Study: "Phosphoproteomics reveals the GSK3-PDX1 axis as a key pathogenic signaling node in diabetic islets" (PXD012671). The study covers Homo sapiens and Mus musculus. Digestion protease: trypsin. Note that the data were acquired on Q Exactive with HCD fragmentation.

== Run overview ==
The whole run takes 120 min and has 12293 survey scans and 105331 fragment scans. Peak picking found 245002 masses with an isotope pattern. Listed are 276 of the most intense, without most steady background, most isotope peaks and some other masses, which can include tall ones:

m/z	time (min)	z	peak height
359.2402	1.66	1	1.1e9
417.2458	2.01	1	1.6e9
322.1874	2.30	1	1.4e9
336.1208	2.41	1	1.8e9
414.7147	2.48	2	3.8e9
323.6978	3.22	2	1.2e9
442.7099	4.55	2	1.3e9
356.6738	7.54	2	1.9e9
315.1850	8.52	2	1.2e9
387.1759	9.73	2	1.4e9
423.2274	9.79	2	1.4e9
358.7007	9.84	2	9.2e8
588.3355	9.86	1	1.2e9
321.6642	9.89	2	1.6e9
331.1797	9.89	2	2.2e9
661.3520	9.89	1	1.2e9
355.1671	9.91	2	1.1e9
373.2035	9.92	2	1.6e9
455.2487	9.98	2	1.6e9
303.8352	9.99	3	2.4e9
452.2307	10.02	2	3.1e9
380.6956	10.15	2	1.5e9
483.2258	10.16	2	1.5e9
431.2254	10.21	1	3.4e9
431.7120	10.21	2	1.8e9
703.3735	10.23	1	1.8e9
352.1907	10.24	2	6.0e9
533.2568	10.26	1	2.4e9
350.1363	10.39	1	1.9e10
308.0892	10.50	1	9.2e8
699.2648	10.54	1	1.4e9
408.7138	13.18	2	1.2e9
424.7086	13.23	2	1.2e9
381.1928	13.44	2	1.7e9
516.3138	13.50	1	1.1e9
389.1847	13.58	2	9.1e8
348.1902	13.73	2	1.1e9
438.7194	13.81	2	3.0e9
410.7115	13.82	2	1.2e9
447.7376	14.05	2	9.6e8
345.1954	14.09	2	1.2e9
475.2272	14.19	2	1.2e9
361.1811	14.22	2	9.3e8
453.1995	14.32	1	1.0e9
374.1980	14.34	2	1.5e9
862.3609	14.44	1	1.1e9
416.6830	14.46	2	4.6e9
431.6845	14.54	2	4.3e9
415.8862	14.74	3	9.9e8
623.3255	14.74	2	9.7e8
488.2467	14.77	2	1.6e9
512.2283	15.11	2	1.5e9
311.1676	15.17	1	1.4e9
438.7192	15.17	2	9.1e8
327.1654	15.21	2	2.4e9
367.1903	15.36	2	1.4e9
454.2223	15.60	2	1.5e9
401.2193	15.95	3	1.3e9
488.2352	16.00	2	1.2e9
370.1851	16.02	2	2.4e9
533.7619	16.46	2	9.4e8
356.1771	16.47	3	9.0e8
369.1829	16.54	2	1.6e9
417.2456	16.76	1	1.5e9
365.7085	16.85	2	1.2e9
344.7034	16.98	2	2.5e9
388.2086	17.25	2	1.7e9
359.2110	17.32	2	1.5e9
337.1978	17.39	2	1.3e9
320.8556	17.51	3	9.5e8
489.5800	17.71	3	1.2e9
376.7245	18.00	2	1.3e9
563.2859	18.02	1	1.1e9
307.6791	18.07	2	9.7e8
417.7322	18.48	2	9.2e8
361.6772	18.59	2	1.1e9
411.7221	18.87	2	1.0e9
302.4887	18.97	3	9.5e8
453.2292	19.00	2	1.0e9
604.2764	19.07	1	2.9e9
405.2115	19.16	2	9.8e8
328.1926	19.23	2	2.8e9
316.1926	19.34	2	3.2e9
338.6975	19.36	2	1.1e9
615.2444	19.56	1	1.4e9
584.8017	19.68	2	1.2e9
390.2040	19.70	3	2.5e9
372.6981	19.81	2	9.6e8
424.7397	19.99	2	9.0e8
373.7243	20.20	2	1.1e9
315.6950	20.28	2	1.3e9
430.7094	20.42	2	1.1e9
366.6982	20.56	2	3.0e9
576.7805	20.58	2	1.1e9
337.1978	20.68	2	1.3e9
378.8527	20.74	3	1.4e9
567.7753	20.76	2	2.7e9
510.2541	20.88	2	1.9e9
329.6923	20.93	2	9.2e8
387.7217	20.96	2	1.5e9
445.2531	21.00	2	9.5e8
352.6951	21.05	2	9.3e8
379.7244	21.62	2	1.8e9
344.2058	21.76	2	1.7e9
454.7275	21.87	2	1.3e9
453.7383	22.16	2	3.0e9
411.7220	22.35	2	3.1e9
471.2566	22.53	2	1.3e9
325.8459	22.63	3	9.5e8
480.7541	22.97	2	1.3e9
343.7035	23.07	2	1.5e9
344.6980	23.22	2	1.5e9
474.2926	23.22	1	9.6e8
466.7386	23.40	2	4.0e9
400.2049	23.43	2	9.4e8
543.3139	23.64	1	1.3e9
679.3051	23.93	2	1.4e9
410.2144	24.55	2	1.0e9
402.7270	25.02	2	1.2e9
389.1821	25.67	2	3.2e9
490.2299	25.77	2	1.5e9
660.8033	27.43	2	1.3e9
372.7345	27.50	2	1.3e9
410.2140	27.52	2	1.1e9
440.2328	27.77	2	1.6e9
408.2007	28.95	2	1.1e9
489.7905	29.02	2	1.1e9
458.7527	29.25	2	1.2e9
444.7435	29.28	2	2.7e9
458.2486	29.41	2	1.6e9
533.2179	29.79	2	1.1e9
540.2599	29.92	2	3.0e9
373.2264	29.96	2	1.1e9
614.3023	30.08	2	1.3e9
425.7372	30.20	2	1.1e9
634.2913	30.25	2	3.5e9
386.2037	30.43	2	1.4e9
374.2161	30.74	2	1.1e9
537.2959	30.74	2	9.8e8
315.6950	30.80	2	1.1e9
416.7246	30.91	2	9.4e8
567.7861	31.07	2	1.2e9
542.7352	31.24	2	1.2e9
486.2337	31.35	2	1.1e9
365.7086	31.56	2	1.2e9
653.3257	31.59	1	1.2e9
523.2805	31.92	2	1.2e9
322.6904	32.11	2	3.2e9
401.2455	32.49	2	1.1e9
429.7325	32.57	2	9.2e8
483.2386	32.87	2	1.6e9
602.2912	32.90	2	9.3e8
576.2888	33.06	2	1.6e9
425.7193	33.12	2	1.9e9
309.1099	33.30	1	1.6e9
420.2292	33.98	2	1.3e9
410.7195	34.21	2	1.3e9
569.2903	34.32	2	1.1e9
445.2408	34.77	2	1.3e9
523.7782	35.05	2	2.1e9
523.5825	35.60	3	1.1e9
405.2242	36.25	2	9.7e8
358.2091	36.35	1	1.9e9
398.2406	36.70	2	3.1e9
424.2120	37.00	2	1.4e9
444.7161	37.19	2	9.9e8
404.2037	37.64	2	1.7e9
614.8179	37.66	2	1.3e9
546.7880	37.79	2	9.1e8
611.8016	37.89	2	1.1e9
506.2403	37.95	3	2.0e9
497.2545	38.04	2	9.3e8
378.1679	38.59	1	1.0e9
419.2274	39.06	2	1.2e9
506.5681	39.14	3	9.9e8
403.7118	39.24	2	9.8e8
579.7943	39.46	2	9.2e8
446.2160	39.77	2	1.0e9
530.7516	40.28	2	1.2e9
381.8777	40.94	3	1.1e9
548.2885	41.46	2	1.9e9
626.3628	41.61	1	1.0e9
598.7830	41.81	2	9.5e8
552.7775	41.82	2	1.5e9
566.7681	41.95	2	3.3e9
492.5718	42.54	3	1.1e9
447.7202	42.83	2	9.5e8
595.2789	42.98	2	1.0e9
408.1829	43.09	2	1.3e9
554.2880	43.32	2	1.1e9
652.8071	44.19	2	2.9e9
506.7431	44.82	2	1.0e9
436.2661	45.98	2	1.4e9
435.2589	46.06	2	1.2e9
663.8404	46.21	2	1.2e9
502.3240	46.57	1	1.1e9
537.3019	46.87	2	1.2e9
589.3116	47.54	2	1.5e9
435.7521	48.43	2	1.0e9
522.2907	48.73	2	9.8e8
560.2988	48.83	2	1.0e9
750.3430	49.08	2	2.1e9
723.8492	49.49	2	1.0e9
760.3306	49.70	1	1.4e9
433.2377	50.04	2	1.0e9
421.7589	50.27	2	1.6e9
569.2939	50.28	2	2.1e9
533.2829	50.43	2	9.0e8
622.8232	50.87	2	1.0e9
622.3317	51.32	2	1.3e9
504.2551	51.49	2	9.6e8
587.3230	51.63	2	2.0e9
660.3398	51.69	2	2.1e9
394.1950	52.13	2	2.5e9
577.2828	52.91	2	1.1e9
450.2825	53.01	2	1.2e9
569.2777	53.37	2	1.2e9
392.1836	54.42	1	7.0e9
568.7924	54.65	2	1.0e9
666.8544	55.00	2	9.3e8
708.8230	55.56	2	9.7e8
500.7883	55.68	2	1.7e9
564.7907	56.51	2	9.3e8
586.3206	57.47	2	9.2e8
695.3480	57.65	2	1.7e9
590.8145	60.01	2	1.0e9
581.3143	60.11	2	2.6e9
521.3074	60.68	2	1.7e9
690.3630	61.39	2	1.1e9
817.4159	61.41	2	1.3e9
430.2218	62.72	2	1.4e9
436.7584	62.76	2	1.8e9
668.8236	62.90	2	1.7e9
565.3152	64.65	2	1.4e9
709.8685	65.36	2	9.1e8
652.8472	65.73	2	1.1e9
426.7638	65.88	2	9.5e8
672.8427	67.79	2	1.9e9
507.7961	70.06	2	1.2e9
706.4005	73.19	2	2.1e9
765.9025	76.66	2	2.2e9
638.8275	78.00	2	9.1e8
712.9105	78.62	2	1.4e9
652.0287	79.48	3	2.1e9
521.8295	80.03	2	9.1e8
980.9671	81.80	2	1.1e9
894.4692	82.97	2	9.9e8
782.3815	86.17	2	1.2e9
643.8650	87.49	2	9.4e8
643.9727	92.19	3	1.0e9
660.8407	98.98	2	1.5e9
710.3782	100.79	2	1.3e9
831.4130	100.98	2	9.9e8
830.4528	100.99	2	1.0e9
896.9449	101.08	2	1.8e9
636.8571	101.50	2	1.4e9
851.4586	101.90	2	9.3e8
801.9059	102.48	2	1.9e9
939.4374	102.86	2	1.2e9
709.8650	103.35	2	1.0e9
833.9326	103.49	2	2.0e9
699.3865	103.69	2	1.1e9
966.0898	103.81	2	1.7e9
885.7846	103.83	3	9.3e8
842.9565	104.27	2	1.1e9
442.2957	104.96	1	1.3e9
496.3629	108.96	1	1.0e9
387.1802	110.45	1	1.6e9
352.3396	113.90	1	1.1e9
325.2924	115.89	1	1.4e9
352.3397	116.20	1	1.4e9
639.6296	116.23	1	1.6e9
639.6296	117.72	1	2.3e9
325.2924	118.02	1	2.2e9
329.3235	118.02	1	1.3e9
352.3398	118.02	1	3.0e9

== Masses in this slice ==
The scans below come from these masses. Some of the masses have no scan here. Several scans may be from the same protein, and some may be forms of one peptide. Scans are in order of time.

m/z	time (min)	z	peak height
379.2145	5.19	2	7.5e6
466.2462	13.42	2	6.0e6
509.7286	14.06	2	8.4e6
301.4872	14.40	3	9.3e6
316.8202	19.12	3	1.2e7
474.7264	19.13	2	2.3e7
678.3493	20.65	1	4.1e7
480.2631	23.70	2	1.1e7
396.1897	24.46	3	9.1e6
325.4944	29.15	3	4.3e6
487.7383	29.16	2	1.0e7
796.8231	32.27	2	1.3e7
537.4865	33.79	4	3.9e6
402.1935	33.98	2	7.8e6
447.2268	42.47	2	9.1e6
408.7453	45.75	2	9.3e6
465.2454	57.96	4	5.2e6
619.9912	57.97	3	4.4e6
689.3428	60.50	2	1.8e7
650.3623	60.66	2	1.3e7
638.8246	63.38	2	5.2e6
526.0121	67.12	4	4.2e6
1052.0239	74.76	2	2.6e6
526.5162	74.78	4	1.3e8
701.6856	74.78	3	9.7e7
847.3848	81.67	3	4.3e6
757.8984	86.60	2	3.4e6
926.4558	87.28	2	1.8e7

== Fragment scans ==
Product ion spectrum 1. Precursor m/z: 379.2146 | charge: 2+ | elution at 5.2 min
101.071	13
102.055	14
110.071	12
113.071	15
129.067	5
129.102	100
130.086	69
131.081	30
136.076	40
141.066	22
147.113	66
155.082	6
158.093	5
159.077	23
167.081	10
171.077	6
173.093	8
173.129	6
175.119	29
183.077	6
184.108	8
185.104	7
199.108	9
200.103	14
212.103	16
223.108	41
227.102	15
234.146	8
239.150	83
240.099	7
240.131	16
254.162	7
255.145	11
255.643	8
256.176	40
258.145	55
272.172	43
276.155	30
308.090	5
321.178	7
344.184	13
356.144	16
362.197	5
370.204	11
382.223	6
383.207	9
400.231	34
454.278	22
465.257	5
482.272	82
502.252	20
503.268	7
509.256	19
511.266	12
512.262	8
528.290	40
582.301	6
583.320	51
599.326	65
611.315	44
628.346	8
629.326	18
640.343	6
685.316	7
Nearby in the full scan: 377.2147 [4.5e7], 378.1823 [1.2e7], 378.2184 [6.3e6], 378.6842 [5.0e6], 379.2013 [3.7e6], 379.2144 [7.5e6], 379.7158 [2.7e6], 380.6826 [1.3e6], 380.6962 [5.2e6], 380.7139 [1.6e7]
Interpreted peaks: 175.119 = y1, 272.172 = y2, 159.077 = b2, 258.145 = b3, 158.093 = y1-NH3, 254.162 = y2-H2O, 255.145 = y2-NH3, 482.272 = y4-H2O, 141.066 = b2-H2O, 131.081 = a2, 102.055 = E immonium
Assignment: TGVEVPR, 80%

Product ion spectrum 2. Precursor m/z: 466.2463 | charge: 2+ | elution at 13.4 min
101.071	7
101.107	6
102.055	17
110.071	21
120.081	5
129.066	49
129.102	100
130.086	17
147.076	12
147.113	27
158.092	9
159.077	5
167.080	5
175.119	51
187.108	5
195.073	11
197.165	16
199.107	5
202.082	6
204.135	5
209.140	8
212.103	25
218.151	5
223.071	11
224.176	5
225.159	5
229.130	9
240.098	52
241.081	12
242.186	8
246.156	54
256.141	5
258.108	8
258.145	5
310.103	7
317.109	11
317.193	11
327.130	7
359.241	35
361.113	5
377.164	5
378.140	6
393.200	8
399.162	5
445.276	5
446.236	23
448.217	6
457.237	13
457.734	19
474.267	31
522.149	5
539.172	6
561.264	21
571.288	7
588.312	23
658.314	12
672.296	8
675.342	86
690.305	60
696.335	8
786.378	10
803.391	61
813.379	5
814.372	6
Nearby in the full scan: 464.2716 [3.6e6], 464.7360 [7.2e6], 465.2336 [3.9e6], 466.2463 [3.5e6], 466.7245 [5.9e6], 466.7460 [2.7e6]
Interpreted peaks: 175.119 = y1, 246.156 = y2, 317.193 = y3, 446.236 = y4, 561.264 = y5, 690.305 = y6, 803.391 = y7, 242.186 = b2, 158.092 = y1-NH3, 229.130 = y2-NH3, 672.296 = y6-H2O, 224.176 = b2-H2O, 225.159 = b2-NH3, 101.107 = a1, 457.237 = prec-H2O²⁺, 457.734 = prec-NH3²⁺, 102.055 = E immonium
Assignment: KLEDEAAR, 99%

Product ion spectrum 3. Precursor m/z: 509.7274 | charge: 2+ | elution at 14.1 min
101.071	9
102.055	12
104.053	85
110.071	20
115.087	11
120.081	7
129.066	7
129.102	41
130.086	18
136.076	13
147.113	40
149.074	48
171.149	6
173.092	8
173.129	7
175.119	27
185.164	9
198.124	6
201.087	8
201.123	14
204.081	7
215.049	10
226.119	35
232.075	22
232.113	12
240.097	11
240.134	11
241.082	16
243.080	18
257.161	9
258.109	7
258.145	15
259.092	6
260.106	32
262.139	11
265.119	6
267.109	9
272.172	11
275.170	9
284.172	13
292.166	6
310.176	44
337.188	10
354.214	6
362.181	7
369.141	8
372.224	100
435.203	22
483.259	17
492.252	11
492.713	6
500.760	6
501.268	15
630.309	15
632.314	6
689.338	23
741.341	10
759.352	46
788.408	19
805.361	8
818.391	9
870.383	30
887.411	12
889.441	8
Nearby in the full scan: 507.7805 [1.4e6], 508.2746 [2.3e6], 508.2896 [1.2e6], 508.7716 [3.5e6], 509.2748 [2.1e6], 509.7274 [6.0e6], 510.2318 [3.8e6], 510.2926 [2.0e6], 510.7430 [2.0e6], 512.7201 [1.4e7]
Interpreted peaks: 147.113 = y1, 275.170 = y2, 372.224 = y3, 501.268 = y4, 630.309 = y5, 759.352 = y6, 887.411 = y7, 260.106 = b2, 129.102 = y1-H2O, 130.086 = y1-NH3, 257.161 = y2-H2O, 258.145 = y2-NH3, 354.214 = y3-H2O, 483.259 = y4-H2O, 741.341 = y6-H2O, 870.383 = y7-NH3, 435.203 = y7-H2O²⁺, 243.080 = b2-NH3, 232.113 = a2, 198.124 = int(PQ-CO), 226.119 = int(PQ), 240.097 = int(QE-H2O), 241.082 = int(EE-H2O), 258.109 = int(QE), 259.092 = int(EE), 101.071 = Q immonium, 102.055 = E immonium, 104.053 = M immonium
Assignment: MQEEEPQK, 99%

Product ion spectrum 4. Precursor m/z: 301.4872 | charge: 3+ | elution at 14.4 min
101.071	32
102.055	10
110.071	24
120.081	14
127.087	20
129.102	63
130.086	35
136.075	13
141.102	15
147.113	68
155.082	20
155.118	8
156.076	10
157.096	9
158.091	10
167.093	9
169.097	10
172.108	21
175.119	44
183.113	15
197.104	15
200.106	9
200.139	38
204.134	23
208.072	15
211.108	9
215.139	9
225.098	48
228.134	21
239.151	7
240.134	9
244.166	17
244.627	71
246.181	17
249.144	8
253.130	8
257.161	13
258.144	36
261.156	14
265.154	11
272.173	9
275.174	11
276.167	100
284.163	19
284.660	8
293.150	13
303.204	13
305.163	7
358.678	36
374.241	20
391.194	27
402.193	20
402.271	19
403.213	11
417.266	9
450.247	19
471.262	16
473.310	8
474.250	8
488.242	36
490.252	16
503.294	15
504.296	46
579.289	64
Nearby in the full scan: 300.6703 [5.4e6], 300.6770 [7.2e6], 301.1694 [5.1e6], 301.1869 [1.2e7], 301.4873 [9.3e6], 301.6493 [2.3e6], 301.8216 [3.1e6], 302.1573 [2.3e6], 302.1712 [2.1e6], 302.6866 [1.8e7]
Interpreted peaks: 175.119 = y1, 450.247 = y3, 579.289 = y4, 358.678 = y5²⁺, 402.193 = y6²⁺, 158.091 = y1-NH3, 305.163 = y2-NH3, 169.097 = b2-H2O, 101.071 = Q immonium, 102.055 = E immonium, 110.071 = H immonium, 120.081 = F immonium
Assignment: VSHEQFR, 99%

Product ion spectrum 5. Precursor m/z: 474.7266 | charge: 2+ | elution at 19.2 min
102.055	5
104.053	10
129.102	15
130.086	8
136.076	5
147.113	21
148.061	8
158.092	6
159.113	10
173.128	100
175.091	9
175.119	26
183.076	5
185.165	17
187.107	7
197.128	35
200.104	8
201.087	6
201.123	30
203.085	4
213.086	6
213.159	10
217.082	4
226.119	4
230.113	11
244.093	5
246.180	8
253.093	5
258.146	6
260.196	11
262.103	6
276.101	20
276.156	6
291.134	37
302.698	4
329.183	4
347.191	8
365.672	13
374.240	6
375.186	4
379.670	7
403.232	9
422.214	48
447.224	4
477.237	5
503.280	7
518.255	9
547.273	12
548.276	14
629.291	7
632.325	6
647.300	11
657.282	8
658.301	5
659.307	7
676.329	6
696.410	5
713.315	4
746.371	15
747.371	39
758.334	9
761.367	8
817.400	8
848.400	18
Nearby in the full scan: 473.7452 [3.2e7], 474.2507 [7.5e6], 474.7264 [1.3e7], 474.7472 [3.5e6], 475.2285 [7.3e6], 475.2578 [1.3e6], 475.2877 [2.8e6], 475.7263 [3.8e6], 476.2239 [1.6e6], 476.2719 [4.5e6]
Interpreted peaks: 147.113 = y1, 276.156 = y2, 503.280 = y4, 746.371 = y6, 817.400 = y7, 203.085 = b2, 129.102 = y1-H2O, 130.086 = y1-NH3, 258.146 = y2-H2O, 175.091 = a2, 102.055 = E immonium, 104.053 = M immonium
Assignment: MADQNLEK, 90%

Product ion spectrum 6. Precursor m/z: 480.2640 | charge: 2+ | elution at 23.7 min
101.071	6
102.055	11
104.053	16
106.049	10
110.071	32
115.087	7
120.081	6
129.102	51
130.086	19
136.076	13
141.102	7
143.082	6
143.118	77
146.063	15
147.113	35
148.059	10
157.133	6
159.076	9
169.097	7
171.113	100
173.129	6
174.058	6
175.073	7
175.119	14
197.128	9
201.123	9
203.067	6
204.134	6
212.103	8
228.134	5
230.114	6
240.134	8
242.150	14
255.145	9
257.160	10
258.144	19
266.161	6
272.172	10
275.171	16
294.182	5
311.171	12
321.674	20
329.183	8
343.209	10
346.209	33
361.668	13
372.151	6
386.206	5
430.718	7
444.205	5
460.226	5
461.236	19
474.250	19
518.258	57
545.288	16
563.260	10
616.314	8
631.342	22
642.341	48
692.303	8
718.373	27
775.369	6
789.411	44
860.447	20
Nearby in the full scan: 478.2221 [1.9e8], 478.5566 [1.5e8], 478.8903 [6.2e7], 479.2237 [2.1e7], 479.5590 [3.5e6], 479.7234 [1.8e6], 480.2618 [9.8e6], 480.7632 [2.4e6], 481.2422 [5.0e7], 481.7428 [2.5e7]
Interpreted peaks: 147.113 = y1, 275.171 = y2, 346.209 = y3, 461.236 = y4, 518.258 = y5, 631.342 = y6, 718.373 = y7, 789.411 = y8, 860.447 = y9, 171.113 = b2, 242.150 = b3, 329.183 = b4, 129.102 = y1-H2O, 130.086 = y1-NH3, 257.160 = y2-H2O, 258.144 = y2-NH3, 444.205 = y4-NH3, 386.206 = y8-H2O²⁺, 311.171 = b4-H2O, 143.118 = a2, 115.087 = int(AA-CO), 143.082 = int(AA), 159.076 = int(AS), 173.129 = int(SI-CO), 201.123 = int(SI), 212.103 = int(AAS-H2O), 230.114 = int(AAS), 372.151 = int(GN[Deamidated]AQ), 101.071 = Q immonium
Assignment: VAASIGN[Deamidated]AQK, 99%

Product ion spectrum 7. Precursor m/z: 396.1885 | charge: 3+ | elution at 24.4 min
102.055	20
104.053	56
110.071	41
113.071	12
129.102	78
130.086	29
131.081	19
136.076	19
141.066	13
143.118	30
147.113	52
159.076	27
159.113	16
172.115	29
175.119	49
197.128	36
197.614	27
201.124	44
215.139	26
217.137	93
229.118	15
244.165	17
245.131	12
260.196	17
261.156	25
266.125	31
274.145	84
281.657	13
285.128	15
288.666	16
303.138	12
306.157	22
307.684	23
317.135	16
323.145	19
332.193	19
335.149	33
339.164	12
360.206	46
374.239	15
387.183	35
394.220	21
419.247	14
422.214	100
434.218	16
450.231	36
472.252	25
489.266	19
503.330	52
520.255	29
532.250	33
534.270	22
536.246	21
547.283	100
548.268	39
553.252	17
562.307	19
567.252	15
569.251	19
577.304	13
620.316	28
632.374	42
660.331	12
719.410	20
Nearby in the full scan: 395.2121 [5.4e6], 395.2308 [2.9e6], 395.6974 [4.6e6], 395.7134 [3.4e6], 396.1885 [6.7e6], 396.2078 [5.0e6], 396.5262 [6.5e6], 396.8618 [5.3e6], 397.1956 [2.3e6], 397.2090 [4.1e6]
Interpreted peaks: 147.113 = y1, 261.156 = y2, 131.081 = y2²⁺, 374.239 = y3, 489.266 = y4, 567.252 = b5, 129.102 = y1-H2O, 130.086 = y1-NH3, 306.157 = b3-H2O, 159.113 = a2, 102.055 = E immonium, 104.053 = M immonium, 110.071 = H immonium
Assignment: SVHENMDLNK, 99%

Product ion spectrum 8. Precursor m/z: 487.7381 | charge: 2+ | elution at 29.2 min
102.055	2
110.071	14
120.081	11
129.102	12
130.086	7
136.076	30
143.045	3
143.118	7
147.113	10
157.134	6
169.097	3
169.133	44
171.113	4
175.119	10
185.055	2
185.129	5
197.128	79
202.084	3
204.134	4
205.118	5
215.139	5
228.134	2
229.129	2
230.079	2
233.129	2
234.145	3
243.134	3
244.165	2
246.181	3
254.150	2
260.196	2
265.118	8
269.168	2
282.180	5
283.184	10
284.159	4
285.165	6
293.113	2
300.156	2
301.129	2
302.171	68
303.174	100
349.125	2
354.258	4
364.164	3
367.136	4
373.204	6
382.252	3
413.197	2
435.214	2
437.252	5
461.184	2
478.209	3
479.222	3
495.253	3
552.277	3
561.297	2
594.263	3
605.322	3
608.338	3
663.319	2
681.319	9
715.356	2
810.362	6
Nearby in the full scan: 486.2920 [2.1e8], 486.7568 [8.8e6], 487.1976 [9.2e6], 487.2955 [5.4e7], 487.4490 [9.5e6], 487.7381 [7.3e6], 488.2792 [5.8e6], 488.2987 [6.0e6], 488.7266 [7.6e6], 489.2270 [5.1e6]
Interpreted peaks: 147.113 = y1, 234.145 = y2, 495.253 = y4, 608.338 = y5, 373.204 = y6²⁺, 230.079 = b2, 367.136 = b3, 594.263 = b5, 129.102 = y1-H2O, 130.086 = y1-NH3, 349.125 = b3-H2O, 202.084 = a2, 479.222 = prec-NH3²⁺, 110.071 = H immonium, 120.081 = F immonium
Assignment: DNHLNFSK, 90%

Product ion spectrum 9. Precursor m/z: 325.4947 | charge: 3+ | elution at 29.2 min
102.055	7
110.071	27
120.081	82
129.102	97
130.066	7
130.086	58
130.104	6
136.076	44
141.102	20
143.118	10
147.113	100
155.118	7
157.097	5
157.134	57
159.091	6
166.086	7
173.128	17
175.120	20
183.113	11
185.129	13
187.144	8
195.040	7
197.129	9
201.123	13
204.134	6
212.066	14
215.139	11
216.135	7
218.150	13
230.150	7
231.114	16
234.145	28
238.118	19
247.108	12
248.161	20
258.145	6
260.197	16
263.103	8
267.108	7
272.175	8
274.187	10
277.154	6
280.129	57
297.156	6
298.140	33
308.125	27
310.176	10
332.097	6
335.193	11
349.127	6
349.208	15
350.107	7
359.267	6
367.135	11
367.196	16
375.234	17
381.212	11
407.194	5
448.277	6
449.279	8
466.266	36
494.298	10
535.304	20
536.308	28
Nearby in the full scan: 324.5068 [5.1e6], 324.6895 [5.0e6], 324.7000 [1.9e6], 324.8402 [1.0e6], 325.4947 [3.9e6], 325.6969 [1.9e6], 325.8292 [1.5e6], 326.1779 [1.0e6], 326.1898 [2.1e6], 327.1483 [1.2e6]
The same neutral mass as scan 8, in a different charge state and at about the same time. The peaks in common include that scan's b3, y1 and y2.
Interpreted peaks: 147.113 = y1, 234.145 = y2, 381.212 = y3, 367.135 = b3, 129.102 = y1-H2O, 130.086 = y1-NH3, 216.135 = y2-H2O, 212.066 = b2-H2O, 349.127 = b3-H2O, 350.107 = b3-NH3, 110.071 = H immonium, 120.081 = F immonium, 130.104 = y1-H2O isotope
Assignment: DNHLNFSK, 95%

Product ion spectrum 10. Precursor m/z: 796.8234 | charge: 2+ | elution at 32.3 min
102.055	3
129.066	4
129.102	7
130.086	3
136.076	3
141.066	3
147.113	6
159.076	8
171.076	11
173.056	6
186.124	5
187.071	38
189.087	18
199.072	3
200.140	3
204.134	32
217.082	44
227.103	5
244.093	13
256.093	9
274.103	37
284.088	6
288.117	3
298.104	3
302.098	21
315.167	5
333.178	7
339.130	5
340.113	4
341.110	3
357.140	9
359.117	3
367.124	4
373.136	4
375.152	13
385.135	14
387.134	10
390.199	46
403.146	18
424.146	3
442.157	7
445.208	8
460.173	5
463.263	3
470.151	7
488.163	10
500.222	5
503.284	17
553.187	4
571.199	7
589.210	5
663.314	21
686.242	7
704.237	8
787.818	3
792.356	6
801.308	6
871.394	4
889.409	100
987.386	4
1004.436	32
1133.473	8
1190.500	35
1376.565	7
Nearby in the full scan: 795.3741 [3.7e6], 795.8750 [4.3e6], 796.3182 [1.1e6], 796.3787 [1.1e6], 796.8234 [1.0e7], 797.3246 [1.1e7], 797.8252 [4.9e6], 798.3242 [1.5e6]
Interpreted peaks: 147.113 = y1, 204.134 = y2, 333.178 = y3, 390.199 = y4, 503.284 = y5, 663.314 = y6, 792.356 = y7, 889.409 = y8, 445.208 = y8²⁺, 1004.436 = y9, 1133.473 = y10, 1190.500 = y11, 1376.565 = y13, 217.082 = b2, 274.103 = b3, 403.146 = b4, 589.210 = b6, 704.237 = b7, 129.102 = y1-H2O, 130.086 = y1-NH3, 186.124 = y2-H2O, 315.167 = y3-H2O, 871.394 = y8-H2O, 199.072 = b2-H2O, 256.093 = b3-H2O, 385.135 = b4-H2O, 442.157 = b5-H2O, 571.199 = b6-H2O, 189.087 = a2, 375.152 = a4, 787.818 = prec-H2O²⁺, 159.076 = int(GE-CO), 173.056 = int(DG), 187.071 = int(GE), 227.103 = int(PE), 244.093 = int(GEG), 284.088 = int(DGE-H2O), 302.098 = int(DGE), 359.117 = int(DGEG), 373.136 = int(GEGE), 387.134 = int(PEC[Carbamidomethyl]), 102.055 = E immonium
Assignment: TDGEGEDPEC[Carbamidomethyl]LGEGK, 99%

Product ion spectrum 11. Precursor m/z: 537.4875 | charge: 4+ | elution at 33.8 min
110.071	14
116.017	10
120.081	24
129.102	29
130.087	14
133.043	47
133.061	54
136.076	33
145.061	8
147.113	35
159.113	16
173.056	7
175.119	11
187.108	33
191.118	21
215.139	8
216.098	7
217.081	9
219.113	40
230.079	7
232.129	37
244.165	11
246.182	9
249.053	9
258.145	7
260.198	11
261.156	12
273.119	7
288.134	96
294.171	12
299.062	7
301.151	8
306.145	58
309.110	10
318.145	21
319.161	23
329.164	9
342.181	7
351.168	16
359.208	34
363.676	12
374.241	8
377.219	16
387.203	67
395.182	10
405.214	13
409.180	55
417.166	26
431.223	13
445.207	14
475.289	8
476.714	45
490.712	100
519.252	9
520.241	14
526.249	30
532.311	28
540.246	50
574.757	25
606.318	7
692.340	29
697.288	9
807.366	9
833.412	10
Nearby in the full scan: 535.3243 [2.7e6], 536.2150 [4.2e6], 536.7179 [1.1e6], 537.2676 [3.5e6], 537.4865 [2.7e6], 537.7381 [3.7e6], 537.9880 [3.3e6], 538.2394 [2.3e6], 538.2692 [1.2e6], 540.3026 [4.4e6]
Interpreted peaks: 147.113 = y1, 260.198 = y2, 374.241 = y3, 475.289 = y4, 532.311 = y5, 692.340 = y6, 807.366 = y7, 294.171 = b2, 431.223 = b3, 329.164 = b5²⁺, 409.180 = b6²⁺, 273.119 = b6³⁺, 490.712 = b7²⁺, 540.246 = b8²⁺, 129.102 = y1-H2O, 130.087 = y1-NH3, 258.145 = y5-NH3²⁺, 395.182 = y7-H2O²⁺, 110.071 = H immonium, 133.043 = C(cam) immonium, 136.076 = Y immonium
Assignment: HRHPEC[Carbamidomethyl]YVC[Carbamidomethyl]TDC[Carbamidomethyl]GTNLK, 99%

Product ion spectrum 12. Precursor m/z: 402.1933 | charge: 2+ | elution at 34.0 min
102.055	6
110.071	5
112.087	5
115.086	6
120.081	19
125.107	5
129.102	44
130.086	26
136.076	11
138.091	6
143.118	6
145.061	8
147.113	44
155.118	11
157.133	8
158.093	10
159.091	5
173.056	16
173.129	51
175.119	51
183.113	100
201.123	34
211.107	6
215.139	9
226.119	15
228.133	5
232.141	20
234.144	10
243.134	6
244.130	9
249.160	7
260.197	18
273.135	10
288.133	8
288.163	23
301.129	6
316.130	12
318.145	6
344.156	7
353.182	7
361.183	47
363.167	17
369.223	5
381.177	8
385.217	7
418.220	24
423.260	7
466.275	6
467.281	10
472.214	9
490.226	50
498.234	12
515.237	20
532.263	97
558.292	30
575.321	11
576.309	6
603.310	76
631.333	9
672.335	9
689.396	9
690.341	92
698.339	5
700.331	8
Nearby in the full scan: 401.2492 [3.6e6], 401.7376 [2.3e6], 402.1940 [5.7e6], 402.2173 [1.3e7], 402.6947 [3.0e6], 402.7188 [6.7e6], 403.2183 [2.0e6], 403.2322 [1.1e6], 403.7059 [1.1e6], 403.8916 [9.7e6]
Interpreted peaks: 175.119 = y1, 232.141 = y2, 418.220 = y3, 532.263 = y4, 631.333 = y5, 173.056 = b2, 158.093 = y1-NH3, 515.237 = y4-NH3, 145.061 = a2, 244.130 = a3, 112.087 = R-NH3 immonium, 159.091 = W immonium
Assignment: DGVNWGR, 99%

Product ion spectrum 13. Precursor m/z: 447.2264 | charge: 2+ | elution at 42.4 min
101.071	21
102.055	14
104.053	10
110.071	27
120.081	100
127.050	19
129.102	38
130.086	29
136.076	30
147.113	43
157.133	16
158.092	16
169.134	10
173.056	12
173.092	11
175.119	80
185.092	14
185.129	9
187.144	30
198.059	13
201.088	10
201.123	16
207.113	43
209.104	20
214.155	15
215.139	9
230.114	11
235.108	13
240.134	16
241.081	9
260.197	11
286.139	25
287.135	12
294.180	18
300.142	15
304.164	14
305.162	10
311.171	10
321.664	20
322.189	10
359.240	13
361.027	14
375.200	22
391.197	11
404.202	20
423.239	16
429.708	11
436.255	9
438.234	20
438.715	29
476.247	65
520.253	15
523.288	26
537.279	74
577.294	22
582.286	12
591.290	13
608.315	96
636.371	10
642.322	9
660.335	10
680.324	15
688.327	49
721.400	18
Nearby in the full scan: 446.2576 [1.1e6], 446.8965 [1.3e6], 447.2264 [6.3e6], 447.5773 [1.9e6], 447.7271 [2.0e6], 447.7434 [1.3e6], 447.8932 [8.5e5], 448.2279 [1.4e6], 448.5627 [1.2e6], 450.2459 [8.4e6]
Interpreted peaks: 175.119 = y1, 322.189 = y2, 423.239 = y3, 537.279 = y4, 608.315 = y5, 721.400 = y6, 173.056 = b2, 286.139 = b3, 158.092 = y1-NH3, 305.162 = y2-NH3, 520.253 = y4-NH3, 591.290 = y5-NH3, 438.715 = prec-NH3²⁺, 287.135 = int(ANT), 120.081 = F immonium
Assignment: GDLANTFR, 99%

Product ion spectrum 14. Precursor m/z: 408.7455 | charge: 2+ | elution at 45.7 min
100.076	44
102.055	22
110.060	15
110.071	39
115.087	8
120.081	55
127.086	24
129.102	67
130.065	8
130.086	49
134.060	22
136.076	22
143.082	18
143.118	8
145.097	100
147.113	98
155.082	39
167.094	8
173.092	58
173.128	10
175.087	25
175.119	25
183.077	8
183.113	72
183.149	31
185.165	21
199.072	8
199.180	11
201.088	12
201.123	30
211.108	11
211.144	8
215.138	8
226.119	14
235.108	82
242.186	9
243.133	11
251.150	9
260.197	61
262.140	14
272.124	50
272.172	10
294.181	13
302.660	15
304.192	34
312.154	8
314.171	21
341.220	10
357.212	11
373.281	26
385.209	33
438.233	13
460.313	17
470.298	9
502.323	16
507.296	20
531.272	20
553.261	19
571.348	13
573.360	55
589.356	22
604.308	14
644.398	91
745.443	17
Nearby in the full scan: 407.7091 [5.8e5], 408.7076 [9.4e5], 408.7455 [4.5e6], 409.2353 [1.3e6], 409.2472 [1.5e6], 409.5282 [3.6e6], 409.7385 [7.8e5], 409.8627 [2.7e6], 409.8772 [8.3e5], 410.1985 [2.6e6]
Interpreted peaks: 147.113 = y1, 260.197 = y2, 373.281 = y3, 502.323 = y4, 573.360 = y5, 644.398 = y6, 745.443 = y7, 173.092 = b2, 129.102 = y1-H2O, 130.086 = y1-NH3, 242.186 = y2-H2O, 155.082 = b2-H2O, 226.119 = b3-H2O, 145.097 = a2, 272.124 = int(AAE), 314.171 = int(AEL), 385.209 = int(AAEL), 102.055 = E immonium
Assignment: ATAAELLK, 99%

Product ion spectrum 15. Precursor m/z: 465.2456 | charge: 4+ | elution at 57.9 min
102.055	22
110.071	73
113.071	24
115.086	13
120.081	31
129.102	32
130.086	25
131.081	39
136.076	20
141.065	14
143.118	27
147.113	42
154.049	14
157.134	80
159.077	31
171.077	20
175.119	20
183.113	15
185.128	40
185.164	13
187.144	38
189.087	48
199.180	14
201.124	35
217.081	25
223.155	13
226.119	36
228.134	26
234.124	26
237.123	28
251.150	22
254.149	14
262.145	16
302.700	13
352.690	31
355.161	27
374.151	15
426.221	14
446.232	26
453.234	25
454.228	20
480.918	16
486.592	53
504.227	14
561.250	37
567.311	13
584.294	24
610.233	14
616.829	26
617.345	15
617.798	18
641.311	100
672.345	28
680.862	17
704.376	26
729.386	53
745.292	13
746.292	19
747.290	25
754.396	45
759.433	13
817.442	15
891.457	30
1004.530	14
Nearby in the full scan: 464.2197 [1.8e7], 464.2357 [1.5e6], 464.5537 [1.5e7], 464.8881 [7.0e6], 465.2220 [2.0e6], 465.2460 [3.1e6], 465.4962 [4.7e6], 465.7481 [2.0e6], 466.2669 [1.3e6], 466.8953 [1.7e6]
Interpreted peaks: 175.119 = y1, 426.221 = y3, 584.294 = y5, 641.311 = y6, 754.396 = y7, 891.457 = y8, 446.232 = y8²⁺, 1004.530 = y9, 616.829 = y11²⁺, 680.862 = y12²⁺, 729.386 = y13²⁺, 486.592 = y13³⁺, 185.128 = b2, 254.149 = b3-H2O, 672.345 = b13-H2O²⁺, 157.134 = a2, 355.161 = int(EPQ), 454.228 = int(PQEV), 567.311 = int(PQEVL), 704.376 = int(PQEVLH), 102.055 = E immonium, 110.071 = H immonium
Assignment: LASEPQEVLHIGSAHNR, 99%

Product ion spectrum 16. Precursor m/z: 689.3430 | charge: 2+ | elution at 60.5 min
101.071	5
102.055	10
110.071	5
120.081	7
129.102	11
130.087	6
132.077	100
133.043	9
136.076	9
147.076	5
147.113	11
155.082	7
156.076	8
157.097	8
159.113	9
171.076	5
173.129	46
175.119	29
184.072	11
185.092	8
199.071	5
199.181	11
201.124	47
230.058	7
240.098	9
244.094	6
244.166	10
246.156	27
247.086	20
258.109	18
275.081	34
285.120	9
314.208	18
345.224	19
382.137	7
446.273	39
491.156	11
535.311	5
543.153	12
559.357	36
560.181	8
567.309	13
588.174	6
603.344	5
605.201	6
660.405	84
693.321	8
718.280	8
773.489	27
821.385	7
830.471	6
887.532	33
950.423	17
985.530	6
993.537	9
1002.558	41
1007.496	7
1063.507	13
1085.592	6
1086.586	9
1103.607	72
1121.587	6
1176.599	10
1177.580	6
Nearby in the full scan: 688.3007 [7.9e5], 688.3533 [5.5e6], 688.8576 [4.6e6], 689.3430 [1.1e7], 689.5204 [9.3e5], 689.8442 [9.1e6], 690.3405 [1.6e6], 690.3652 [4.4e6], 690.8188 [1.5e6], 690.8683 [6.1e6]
Interpreted peaks: 175.119 = y1, 246.156 = y2, 345.224 = y3, 446.273 = y4, 559.357 = y5, 660.405 = y6, 773.489 = y7, 887.532 = y8, 1002.558 = y9, 1103.607 = y10, 275.081 = b2, 491.156 = b4, 605.201 = b5, 718.280 = b6, 985.530 = y9-NH3, 1085.592 = y10-H2O, 1086.586 = y10-NH3, 588.174 = b5-NH3, 247.086 = a2, 173.129 = int(TV-CO), 201.124 = int(TV), 314.208 = int(LTV), 133.043 = C(cam) immonium
Assignment: [Carbamidomethyl]-GC[Carbamidomethyl]TDNLTLTVAR, 80%

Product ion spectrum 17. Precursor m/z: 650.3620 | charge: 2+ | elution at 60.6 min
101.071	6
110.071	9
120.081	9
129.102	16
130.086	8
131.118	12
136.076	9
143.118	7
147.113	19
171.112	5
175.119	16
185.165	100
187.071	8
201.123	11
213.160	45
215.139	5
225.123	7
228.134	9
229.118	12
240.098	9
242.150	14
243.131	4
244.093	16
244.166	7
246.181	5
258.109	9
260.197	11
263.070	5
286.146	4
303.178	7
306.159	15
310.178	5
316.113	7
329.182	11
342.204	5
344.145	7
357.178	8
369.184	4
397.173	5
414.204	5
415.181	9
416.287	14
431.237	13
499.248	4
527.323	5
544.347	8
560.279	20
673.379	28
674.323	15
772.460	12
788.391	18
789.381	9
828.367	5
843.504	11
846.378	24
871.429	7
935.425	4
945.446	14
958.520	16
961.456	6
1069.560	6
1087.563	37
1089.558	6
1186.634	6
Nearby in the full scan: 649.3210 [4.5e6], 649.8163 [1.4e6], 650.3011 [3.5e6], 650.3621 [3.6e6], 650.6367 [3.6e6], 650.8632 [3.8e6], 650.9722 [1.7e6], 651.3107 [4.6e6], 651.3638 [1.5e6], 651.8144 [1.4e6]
Interpreted peaks: 147.113 = y1, 260.197 = y2, 416.287 = y4, 544.347 = y5, 772.460 = y7, 958.520 = y9, 1087.563 = y10, 1186.634 = y11, 213.160 = b2, 342.204 = b3, 129.102 = y1-H2O, 130.086 = y1-NH3, 527.323 = y5-NH3, 1069.560 = y10-H2O, 185.165 = a2, 143.118 = int(AV-CO), 171.112 = int(AV), 187.071 = int(DA), 201.123 = int(VE-CO), 229.118 = int(VE), 240.098 = int(EQ-H2O), 258.109 = int(EQ), 316.113 = int(EDA), 344.145 = int(VED), 357.178 = int(VEQ), 415.181 = int(VEDA), 101.071 = Q immonium
Assignment: IVEDAVEQGVLK, 99%
Probably co-isolated: LQQELDDATM[Oxidation]DLEQQR, 3+, precursor 650.30. Ions: 175.119 = y1, 242.150 = b2, 303.178 = y2, 431.237 = y3, 499.248 = b4, 560.279 = y4, 788.391 = y6, 935.425 = y7

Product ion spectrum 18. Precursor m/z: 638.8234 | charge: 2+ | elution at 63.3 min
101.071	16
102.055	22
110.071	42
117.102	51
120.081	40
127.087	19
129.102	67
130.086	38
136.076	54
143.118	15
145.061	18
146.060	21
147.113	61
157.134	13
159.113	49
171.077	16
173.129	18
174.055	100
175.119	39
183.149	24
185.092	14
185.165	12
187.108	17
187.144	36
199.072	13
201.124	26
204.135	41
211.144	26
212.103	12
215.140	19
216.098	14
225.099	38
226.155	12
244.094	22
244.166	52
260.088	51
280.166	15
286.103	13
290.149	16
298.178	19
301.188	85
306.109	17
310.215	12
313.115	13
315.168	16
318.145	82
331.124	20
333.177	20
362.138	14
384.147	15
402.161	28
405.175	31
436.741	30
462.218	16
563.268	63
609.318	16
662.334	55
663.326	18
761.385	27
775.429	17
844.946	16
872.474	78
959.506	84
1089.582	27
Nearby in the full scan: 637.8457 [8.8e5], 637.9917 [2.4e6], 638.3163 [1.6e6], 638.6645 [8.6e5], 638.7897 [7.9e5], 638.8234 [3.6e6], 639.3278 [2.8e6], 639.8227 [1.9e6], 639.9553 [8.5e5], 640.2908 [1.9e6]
Interpreted peaks: 147.113 = y1, 204.135 = y2, 333.177 = y3, 462.218 = y4, 563.268 = y5, 662.334 = y6, 872.474 = y8, 436.741 = y8²⁺, 959.506 = y9, 318.145 = b2, 405.175 = b3, 129.102 = y1-H2O, 130.086 = y1-NH3, 187.108 = y2-NH3, 315.168 = y3-H2O, 290.149 = a2, 280.166 = int(SPL-H2O), 298.178 = int(SPL), 310.215 = int(PLV), 102.055 = E immonium
Assignment: VW[Dioxidation]SPLVTEEGK, 90%

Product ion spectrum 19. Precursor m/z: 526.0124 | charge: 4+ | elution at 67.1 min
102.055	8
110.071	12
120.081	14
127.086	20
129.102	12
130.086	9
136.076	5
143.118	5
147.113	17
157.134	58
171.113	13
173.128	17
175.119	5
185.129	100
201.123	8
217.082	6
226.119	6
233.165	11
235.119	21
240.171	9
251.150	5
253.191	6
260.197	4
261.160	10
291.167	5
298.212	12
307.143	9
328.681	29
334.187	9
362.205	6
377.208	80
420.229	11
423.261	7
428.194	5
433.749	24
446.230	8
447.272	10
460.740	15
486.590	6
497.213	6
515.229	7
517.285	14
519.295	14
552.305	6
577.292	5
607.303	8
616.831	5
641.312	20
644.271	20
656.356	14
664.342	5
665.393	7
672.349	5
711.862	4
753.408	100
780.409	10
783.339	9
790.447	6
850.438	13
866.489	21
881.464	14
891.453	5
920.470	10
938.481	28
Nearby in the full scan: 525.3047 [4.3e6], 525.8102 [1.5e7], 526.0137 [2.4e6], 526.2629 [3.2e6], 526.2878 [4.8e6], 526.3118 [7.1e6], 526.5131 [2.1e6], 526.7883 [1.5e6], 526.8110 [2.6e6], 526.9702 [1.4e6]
Interpreted peaks: 175.119 = y1, 641.312 = y6, 891.453 = y8, 446.230 = y8²⁺, 552.305 = y10²⁺, 616.831 = y11²⁺, 486.590 = y13³⁺, 920.470 = y17²⁺, 460.740 = y17⁴⁺, 515.229 = b5, 644.271 = b6, 672.349 = y12-NH3²⁺, 428.194 = b4-H2O, 497.213 = b5-H2O, 102.055 = E immonium, 110.071 = H immonium
Assignment: M[Oxidation]NLAS[Dehydrated]EPQEVLHIGSAHNR, 25% or M[Oxidation]NLASE[Dehydrated]PQEVLHIGSAHNR, 10%

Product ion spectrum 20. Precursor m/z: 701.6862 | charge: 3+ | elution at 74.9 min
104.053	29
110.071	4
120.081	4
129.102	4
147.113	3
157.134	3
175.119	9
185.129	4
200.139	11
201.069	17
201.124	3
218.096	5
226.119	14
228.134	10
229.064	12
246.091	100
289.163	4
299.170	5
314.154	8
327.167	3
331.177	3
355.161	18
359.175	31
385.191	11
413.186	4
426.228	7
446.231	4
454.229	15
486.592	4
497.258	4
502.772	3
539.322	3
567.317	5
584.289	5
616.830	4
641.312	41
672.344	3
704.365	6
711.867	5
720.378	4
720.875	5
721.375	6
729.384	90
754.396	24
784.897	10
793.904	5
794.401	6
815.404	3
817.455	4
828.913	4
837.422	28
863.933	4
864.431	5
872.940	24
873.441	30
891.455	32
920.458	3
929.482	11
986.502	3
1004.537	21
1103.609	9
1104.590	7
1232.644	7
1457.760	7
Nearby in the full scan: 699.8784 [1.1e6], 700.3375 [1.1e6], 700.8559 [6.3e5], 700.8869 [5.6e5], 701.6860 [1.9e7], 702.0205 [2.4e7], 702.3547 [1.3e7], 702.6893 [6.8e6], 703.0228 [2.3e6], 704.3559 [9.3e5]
Relative to scan 15, this peptide measures about 245.08 Da heavier. The peaks in common include scan 15's y5, y6, y7, y8, y8²⁺, y9, y11²⁺ and y13²⁺.
Interpreted peaks: 175.119 = y1, 289.163 = y2, 497.258 = y4, 584.289 = y5, 641.312 = y6, 754.396 = y7, 891.455 = y8, 446.231 = y8²⁺, 1004.537 = y9, 502.772 = y9²⁺, 1103.609 = y10, 1232.644 = y11, 616.830 = y11²⁺, 1457.760 = y13, 729.384 = y13²⁺, 793.904 = y14²⁺, 837.422 = y15²⁺, 872.940 = y16²⁺, 929.482 = y17²⁺, 986.502 = y18²⁺, 246.091 = b2, 359.175 = b3, 873.441 = y8-H2O, 672.344 = y12-NH3²⁺, 720.378 = y13-H2O²⁺, 720.875 = y13-NH3²⁺, 784.897 = y14-H2O²⁺, 828.913 = y15-NH3²⁺, 863.933 = y16-H2O²⁺, 864.431 = y16-NH3²⁺, 229.064 = b2-NH3, 413.186 = b4-NH3, 218.096 = a2, 331.177 = a3, 157.134 = int(LA-CO), 185.129 = int(LA), 200.139 = int(NL-CO), 226.119 = int(PQ), 228.134 = int(NL), 299.170 = int(NLA), 355.161 = int(EPQ), 454.229 = int(PQEV), 567.317 = int(PQEVL), 104.053 = M immonium, 110.071 = H immonium, 721.375 = y13-NH3²⁺ isotope, 794.401 = y14²⁺ isotope
Assignment: MNLASEPQEVLHIGSAHNR, 99%

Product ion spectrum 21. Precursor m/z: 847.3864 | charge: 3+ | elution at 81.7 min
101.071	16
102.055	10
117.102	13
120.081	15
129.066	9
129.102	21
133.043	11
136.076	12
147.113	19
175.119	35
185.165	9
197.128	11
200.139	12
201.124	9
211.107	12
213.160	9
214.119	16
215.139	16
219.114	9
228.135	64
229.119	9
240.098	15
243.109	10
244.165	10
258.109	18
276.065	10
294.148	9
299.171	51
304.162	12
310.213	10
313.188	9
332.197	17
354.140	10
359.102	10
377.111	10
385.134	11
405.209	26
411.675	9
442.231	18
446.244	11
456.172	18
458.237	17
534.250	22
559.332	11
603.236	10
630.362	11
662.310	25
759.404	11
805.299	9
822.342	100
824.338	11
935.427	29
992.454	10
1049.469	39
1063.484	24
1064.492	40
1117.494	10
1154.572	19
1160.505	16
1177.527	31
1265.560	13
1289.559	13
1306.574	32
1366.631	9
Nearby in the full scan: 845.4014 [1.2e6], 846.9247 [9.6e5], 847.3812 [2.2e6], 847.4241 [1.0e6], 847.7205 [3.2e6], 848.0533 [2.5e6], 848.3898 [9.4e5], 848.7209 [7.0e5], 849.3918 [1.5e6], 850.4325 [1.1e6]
Interpreted peaks: 175.119 = y1, 304.162 = y2, 405.209 = y3, 534.250 = y4, 662.310 = y5, 822.342 = y6, 411.675 = y6²⁺, 935.427 = y7, 1049.469 = y8, 1177.527 = y9, 1306.574 = y10, 228.135 = b2, 299.171 = b3, 446.244 = b4, 630.362 = b6, 759.404 = b7, 1160.505 = y9-NH3, 211.107 = b2-NH3, 1117.494 = b10-H2O, 200.139 = a2, 201.124 = int(TV), 219.114 = int(AF), 229.119 = int(VE), 240.098 = int(EQ-H2O), 243.109 = int(QN), 258.109 = int(EQ), 276.065 = int(C[Carbamidomethyl]D), 332.197 = int(AFL), 359.102 = int(C[Carbamidomethyl]DT-H2O), 377.111 = int(C[Carbamidomethyl]DT), 101.071 = Q immonium, 102.055 = E immonium, 120.081 = F immonium, 133.043 = C(cam) immonium
Assignment: VQAFLAEC[Carbamidomethyl]DTVEQNIC[Carbamidomethyl]QETER, 99%

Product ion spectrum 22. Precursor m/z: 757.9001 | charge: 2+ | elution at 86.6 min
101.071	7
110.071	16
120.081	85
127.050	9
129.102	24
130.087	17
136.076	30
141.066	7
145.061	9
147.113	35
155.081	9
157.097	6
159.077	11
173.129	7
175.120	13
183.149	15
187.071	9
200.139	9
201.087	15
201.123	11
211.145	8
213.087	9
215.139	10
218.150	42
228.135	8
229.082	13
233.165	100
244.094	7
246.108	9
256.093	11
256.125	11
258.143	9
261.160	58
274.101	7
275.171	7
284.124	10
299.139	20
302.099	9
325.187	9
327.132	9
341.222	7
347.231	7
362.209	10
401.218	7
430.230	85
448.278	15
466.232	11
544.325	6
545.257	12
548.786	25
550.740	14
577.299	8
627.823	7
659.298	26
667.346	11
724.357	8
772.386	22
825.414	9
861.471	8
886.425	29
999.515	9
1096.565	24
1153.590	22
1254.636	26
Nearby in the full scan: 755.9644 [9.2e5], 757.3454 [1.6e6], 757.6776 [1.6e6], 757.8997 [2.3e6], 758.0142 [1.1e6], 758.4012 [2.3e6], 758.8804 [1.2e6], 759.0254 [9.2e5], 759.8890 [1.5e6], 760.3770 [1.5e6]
Interpreted peaks: 147.113 = y1, 218.150 = y2, 430.230 = y4, 545.257 = y5, 659.298 = y6, 772.386 = y7, 886.425 = y8, 999.515 = y9, 1096.565 = y10, 548.786 = y10²⁺, 1153.590 = y11, 577.299 = y11²⁺, 1254.636 = y12, 627.823 = y12²⁺, 261.160 = b2, 362.209 = b3, 129.102 = y1-H2O, 130.087 = y1-NH3, 200.139 = y2-H2O, 201.123 = y2-NH3, 401.218 = b4-H2O, 233.165 = a2, 141.066 = int(TG-H2O), 155.081 = int(GP), 159.077 = int(TG), 183.149 = int(PL-CO), 187.071 = int(DA), 211.145 = int(PL), 213.087 = int(DP), 215.139 = int(LT), 228.135 = int(LN), 284.124 = int(PDA), 325.187 = int(PLN), 327.132 = int(NDP), 667.346 = int(PLNLND), 120.081 = F immonium
Assignment: FLTGPLNLNDPDAK, 99%

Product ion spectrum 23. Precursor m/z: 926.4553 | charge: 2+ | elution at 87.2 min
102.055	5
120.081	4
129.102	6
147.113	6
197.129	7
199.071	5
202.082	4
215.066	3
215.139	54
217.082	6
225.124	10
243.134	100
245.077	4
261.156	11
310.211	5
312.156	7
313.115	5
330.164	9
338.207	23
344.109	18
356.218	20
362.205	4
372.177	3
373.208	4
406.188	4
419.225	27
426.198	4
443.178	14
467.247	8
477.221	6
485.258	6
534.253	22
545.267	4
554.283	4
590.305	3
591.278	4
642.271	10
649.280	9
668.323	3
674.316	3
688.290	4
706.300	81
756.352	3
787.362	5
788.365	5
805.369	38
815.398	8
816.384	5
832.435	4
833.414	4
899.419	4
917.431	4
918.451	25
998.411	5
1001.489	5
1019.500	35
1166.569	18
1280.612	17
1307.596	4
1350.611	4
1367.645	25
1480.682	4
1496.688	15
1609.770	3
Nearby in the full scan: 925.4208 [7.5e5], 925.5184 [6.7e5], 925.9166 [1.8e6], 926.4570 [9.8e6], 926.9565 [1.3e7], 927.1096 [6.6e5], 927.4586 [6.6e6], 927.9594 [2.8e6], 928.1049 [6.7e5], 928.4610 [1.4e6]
Interpreted peaks: 147.113 = y1, 261.156 = y2, 362.205 = y3, 419.225 = y4, 534.253 = y5, 649.280 = y6, 706.300 = y7, 805.369 = y8, 918.451 = y9, 1019.500 = y10, 1166.569 = y11, 1280.612 = y12, 1367.645 = y13, 1496.688 = y14, 1609.770 = y15, 243.134 = b2, 356.218 = b3, 485.258 = b4, 129.102 = y1-H2O, 688.290 = y7-H2O, 787.362 = y8-H2O, 1001.489 = y10-H2O, 1350.611 = y13-NH3, 225.124 = b2-H2O, 338.207 = b3-H2O, 467.247 = b4-H2O, 554.283 = b5-H2O, 668.323 = b6-H2O, 815.398 = b7-H2O, 816.384 = b7-NH3, 102.055 = a1, 215.139 = a2, 202.082 = int(SN), 120.081 = F immonium
Assignment: ELLESNFTLVGDDGTNK, 99%
Probably co-isolated: DTINTSC[Carbamidomethyl]DIELLAAC[Carbamidomethyl]R, 2+, precursor 926.43. Ions: 217.082 = b2, 330.164 = b3, 406.188 = y3, 477.221 = y4, 590.305 = y5, 832.435 = y7

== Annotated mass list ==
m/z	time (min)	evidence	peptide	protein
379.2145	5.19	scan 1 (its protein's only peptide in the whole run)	TGVEVPR (uncertain)	Nod1, if the peptide is right (rests on one peptide)
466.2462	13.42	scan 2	KLEDEAAR	ITSN2
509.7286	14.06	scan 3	MQEEEPQK	ITSN2
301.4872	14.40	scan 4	VSHEQFR	PAK4 (or a close relative)
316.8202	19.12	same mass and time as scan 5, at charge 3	MADQNLEK	USE1
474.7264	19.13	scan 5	MADQNLEK	USE1
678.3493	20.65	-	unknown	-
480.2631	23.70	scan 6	VAASIGN[Deamidated]AQK	PDLIM1
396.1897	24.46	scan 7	SVHENMDLNK	CHMP4C
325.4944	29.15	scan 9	DNHLNFSK	ITSN2
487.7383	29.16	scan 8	DNHLNFSK	ITSN2
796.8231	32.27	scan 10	TDGEGEDPEC[Carbamidomethyl]LGEGK	IRGQ
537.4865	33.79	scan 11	HRHPEC[Carbamidomethyl]YVC[Carbamidomethyl]TDC[Carbamidomethyl]GTNLK	PDLIM1
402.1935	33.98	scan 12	DGVNWGR	BCL2L1 (or a close relative)
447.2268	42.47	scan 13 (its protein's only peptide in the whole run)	GDLANTFR	ATRAID (rests on one peptide)
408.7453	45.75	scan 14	ATAAELLK	PAK4
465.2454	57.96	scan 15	LASEPQEVLHIGSAHNR	PDLIM1
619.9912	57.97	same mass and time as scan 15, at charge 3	LASEPQEVLHIGSAHNR	PDLIM1
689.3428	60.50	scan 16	[Carbamidomethyl]-GC[Carbamidomethyl]TDNLTLTVAR (uncertain)	PDLIM1, if the peptide is right
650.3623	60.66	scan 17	IVEDAVEQGVLK	DGLUCY
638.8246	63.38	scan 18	VW[Dioxidation]SPLVTEEGK	PDLIM1
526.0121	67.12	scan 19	M[Oxidation]NLAS[Dehydrated]EPQEVLHIGSAHNR (only a guess)	PDLIM1, if the peptide is right
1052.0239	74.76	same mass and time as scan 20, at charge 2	MNLASEPQEVLHIGSAHNR	PDLIM1
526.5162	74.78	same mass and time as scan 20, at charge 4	MNLASEPQEVLHIGSAHNR	PDLIM1
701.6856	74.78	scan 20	MNLASEPQEVLHIGSAHNR	PDLIM1
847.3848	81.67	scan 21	VQAFLAEC[Carbamidomethyl]DTVEQNIC[Carbamidomethyl]QETER	BAG1
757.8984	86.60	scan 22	FLTGPLNLNDPDAK	CCZ1
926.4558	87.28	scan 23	ELLESNFTLVGDDGTNK	CCDC47

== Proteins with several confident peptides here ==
- Scans 2, 3, 8 and 9: 3 peptides of Intersectin-2 (ITSN2, Q9NZM3). These scans cover residues 350-357, 687-694 and 914-921 of its 1697 residues.
- Scans 4 and 14: 2 peptides of Serine/threonine-protein kinase PAK 4 (PAK4, O96013). These scans cover residues 299-305 and 561-568 of its 591 residues. 1 of the peptides could also come from a close relative.
- Scans 6, 11, 15, 18 and 20: 5 peptides of PDZ and LIM domain protein 1 (PDLIM1, O00151). These scans cover residues 88-98, 104-122, 247-256 and 278-294 of its 329 residues. Scans 16 and 19 may belong here too.